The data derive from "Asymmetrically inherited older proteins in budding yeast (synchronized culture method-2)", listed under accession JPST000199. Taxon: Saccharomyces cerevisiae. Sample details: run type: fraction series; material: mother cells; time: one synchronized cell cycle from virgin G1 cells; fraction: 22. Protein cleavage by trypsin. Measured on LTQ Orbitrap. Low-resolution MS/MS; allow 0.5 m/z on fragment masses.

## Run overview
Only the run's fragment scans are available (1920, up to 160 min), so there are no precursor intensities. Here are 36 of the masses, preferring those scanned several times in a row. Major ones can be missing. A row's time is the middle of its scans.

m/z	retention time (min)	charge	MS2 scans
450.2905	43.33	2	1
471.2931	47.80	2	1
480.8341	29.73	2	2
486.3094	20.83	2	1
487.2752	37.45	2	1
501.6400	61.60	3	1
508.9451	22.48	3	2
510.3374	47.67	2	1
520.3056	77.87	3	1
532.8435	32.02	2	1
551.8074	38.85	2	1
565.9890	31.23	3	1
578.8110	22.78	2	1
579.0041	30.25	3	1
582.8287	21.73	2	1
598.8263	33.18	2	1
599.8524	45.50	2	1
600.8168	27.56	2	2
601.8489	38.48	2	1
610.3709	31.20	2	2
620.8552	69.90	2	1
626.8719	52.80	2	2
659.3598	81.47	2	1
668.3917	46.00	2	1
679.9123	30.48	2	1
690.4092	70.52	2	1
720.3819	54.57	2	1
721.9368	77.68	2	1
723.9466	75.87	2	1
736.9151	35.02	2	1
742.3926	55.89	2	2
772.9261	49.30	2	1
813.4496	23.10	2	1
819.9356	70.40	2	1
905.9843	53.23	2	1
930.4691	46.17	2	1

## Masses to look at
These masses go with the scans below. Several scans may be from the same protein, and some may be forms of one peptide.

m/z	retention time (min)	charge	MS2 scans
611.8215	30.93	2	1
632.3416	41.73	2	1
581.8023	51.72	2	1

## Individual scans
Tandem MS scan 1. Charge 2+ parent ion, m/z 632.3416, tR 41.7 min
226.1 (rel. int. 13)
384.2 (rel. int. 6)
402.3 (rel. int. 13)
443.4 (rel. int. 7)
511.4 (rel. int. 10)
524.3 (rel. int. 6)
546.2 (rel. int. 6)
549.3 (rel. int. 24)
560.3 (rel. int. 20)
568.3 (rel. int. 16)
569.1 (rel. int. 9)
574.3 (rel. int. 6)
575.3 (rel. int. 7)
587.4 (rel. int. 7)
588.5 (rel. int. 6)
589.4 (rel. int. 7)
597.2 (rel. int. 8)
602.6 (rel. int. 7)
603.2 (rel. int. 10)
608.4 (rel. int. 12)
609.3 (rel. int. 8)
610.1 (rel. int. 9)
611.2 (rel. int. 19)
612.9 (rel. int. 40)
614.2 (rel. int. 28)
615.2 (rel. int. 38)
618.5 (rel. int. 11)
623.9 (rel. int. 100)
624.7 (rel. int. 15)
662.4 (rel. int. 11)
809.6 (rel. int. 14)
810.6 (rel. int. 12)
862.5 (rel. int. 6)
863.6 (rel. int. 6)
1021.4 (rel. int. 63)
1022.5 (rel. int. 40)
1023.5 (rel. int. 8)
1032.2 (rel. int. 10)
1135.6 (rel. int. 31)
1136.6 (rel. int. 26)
Peak labels: 402.3 [y4], 549.3 [y5 +F], 662.4 [y6 +I], 809.6 [y7 +F], 1021.4 [y9 +PD], 511.4 [y9²⁺], 1135.6 [y10 +N], 568.3 [y10²⁺], 862.5 [b7], 384.2 [y4-H2O], 226.1 [b2-NH3], 574.3 [a5], 1022.5 [y9 M+1], 1136.6 [y10 M+1]
What it could be:
  KNPDFIFPASK (prob. 99%)
From: Methionine--tRNA ligase, mitochondrial (MSM1, P22438)

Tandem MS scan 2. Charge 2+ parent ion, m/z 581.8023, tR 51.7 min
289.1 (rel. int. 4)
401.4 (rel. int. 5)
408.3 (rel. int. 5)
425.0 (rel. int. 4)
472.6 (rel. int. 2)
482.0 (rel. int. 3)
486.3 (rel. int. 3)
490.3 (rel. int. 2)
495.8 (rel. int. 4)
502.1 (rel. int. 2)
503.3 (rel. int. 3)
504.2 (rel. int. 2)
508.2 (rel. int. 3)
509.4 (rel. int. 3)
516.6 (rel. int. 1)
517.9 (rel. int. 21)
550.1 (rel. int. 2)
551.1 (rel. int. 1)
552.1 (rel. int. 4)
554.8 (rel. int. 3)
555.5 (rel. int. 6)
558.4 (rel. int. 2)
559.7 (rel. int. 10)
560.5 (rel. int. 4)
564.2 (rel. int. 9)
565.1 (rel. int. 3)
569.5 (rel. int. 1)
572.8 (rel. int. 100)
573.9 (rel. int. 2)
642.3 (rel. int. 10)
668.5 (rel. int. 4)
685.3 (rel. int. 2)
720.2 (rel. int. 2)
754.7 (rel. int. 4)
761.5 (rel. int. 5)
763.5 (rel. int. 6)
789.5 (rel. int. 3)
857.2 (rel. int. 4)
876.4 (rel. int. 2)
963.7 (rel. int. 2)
Peak labels: 408.3 [y3 +LNR(+6)], 555.5 [y4 +F], 642.3 [y5 +S], 789.5 [y6 +F], 876.4 [y7 +S], 963.7 [y8 +S], 517.9 [y9²⁺ +A], 503.3 [b5-H2O], 572.8 [p-H2O²⁺]
What it could be:
  QASSFSFLNR(+6) (prob. 99%)
From: Nucleoporin NUP2 (NUP2, P32499)

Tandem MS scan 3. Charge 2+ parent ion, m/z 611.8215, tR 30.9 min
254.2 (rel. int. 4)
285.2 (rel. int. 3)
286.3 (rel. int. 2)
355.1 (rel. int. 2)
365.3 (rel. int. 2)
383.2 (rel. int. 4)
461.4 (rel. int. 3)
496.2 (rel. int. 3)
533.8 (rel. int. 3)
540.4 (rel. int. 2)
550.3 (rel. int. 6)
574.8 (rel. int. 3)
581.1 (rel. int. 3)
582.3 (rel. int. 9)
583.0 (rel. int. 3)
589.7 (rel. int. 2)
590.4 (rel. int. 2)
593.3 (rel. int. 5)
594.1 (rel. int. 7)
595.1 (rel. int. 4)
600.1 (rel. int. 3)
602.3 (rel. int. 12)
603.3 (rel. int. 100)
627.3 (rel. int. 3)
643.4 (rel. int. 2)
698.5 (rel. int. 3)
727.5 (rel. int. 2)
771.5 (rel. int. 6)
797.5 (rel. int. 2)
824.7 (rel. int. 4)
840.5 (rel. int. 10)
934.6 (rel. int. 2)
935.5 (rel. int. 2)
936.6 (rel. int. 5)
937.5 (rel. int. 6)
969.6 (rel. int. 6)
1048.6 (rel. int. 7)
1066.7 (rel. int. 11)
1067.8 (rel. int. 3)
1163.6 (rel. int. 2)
Peak labels: 727.5 [y5], 840.5 [y6 +I], 969.6 [y7 +E], 1066.7 [y8 +P], 533.8 [y8²⁺], 254.2 [b2 +RP], 383.2 [b3 +E], 496.2 [b4 +I], 643.4 [b5 +F], 771.5 [b6 +Q], 934.6 [b7 +Y], 365.3 [b3-H2O], 603.3 [p-H2O²⁺], 1067.8 [y8 M+1]
What it could be:
  RPEIFQYNR (prob. 99%)
From: Protein SOK1 (SOK1, P40317)

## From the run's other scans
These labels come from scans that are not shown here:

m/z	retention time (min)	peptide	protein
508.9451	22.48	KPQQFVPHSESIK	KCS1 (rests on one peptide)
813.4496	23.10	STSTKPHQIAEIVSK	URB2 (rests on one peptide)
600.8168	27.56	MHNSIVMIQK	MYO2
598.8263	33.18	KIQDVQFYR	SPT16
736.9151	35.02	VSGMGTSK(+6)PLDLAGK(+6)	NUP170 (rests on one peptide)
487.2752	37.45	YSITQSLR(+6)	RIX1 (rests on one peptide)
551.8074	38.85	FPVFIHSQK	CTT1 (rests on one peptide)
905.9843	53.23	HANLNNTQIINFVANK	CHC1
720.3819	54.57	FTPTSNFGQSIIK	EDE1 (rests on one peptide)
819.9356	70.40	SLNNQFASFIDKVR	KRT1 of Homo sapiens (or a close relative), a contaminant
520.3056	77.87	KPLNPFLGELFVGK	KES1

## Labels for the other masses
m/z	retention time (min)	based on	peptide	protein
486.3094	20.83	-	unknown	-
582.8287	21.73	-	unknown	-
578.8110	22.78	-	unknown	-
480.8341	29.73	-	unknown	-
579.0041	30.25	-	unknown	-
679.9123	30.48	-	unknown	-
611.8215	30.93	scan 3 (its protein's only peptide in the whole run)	RPEIFQYNR	SOK1 (rests on one peptide)
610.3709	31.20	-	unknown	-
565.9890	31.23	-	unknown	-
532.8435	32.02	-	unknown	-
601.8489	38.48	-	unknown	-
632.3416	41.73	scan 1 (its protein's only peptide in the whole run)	KNPDFIFPASK	MSM1 (rests on one peptide)
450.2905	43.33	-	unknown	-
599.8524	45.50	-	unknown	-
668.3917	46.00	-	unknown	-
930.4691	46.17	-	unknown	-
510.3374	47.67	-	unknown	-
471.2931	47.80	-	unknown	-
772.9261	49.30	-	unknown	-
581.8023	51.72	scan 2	QASSFSFLNR(+6)	NUP2
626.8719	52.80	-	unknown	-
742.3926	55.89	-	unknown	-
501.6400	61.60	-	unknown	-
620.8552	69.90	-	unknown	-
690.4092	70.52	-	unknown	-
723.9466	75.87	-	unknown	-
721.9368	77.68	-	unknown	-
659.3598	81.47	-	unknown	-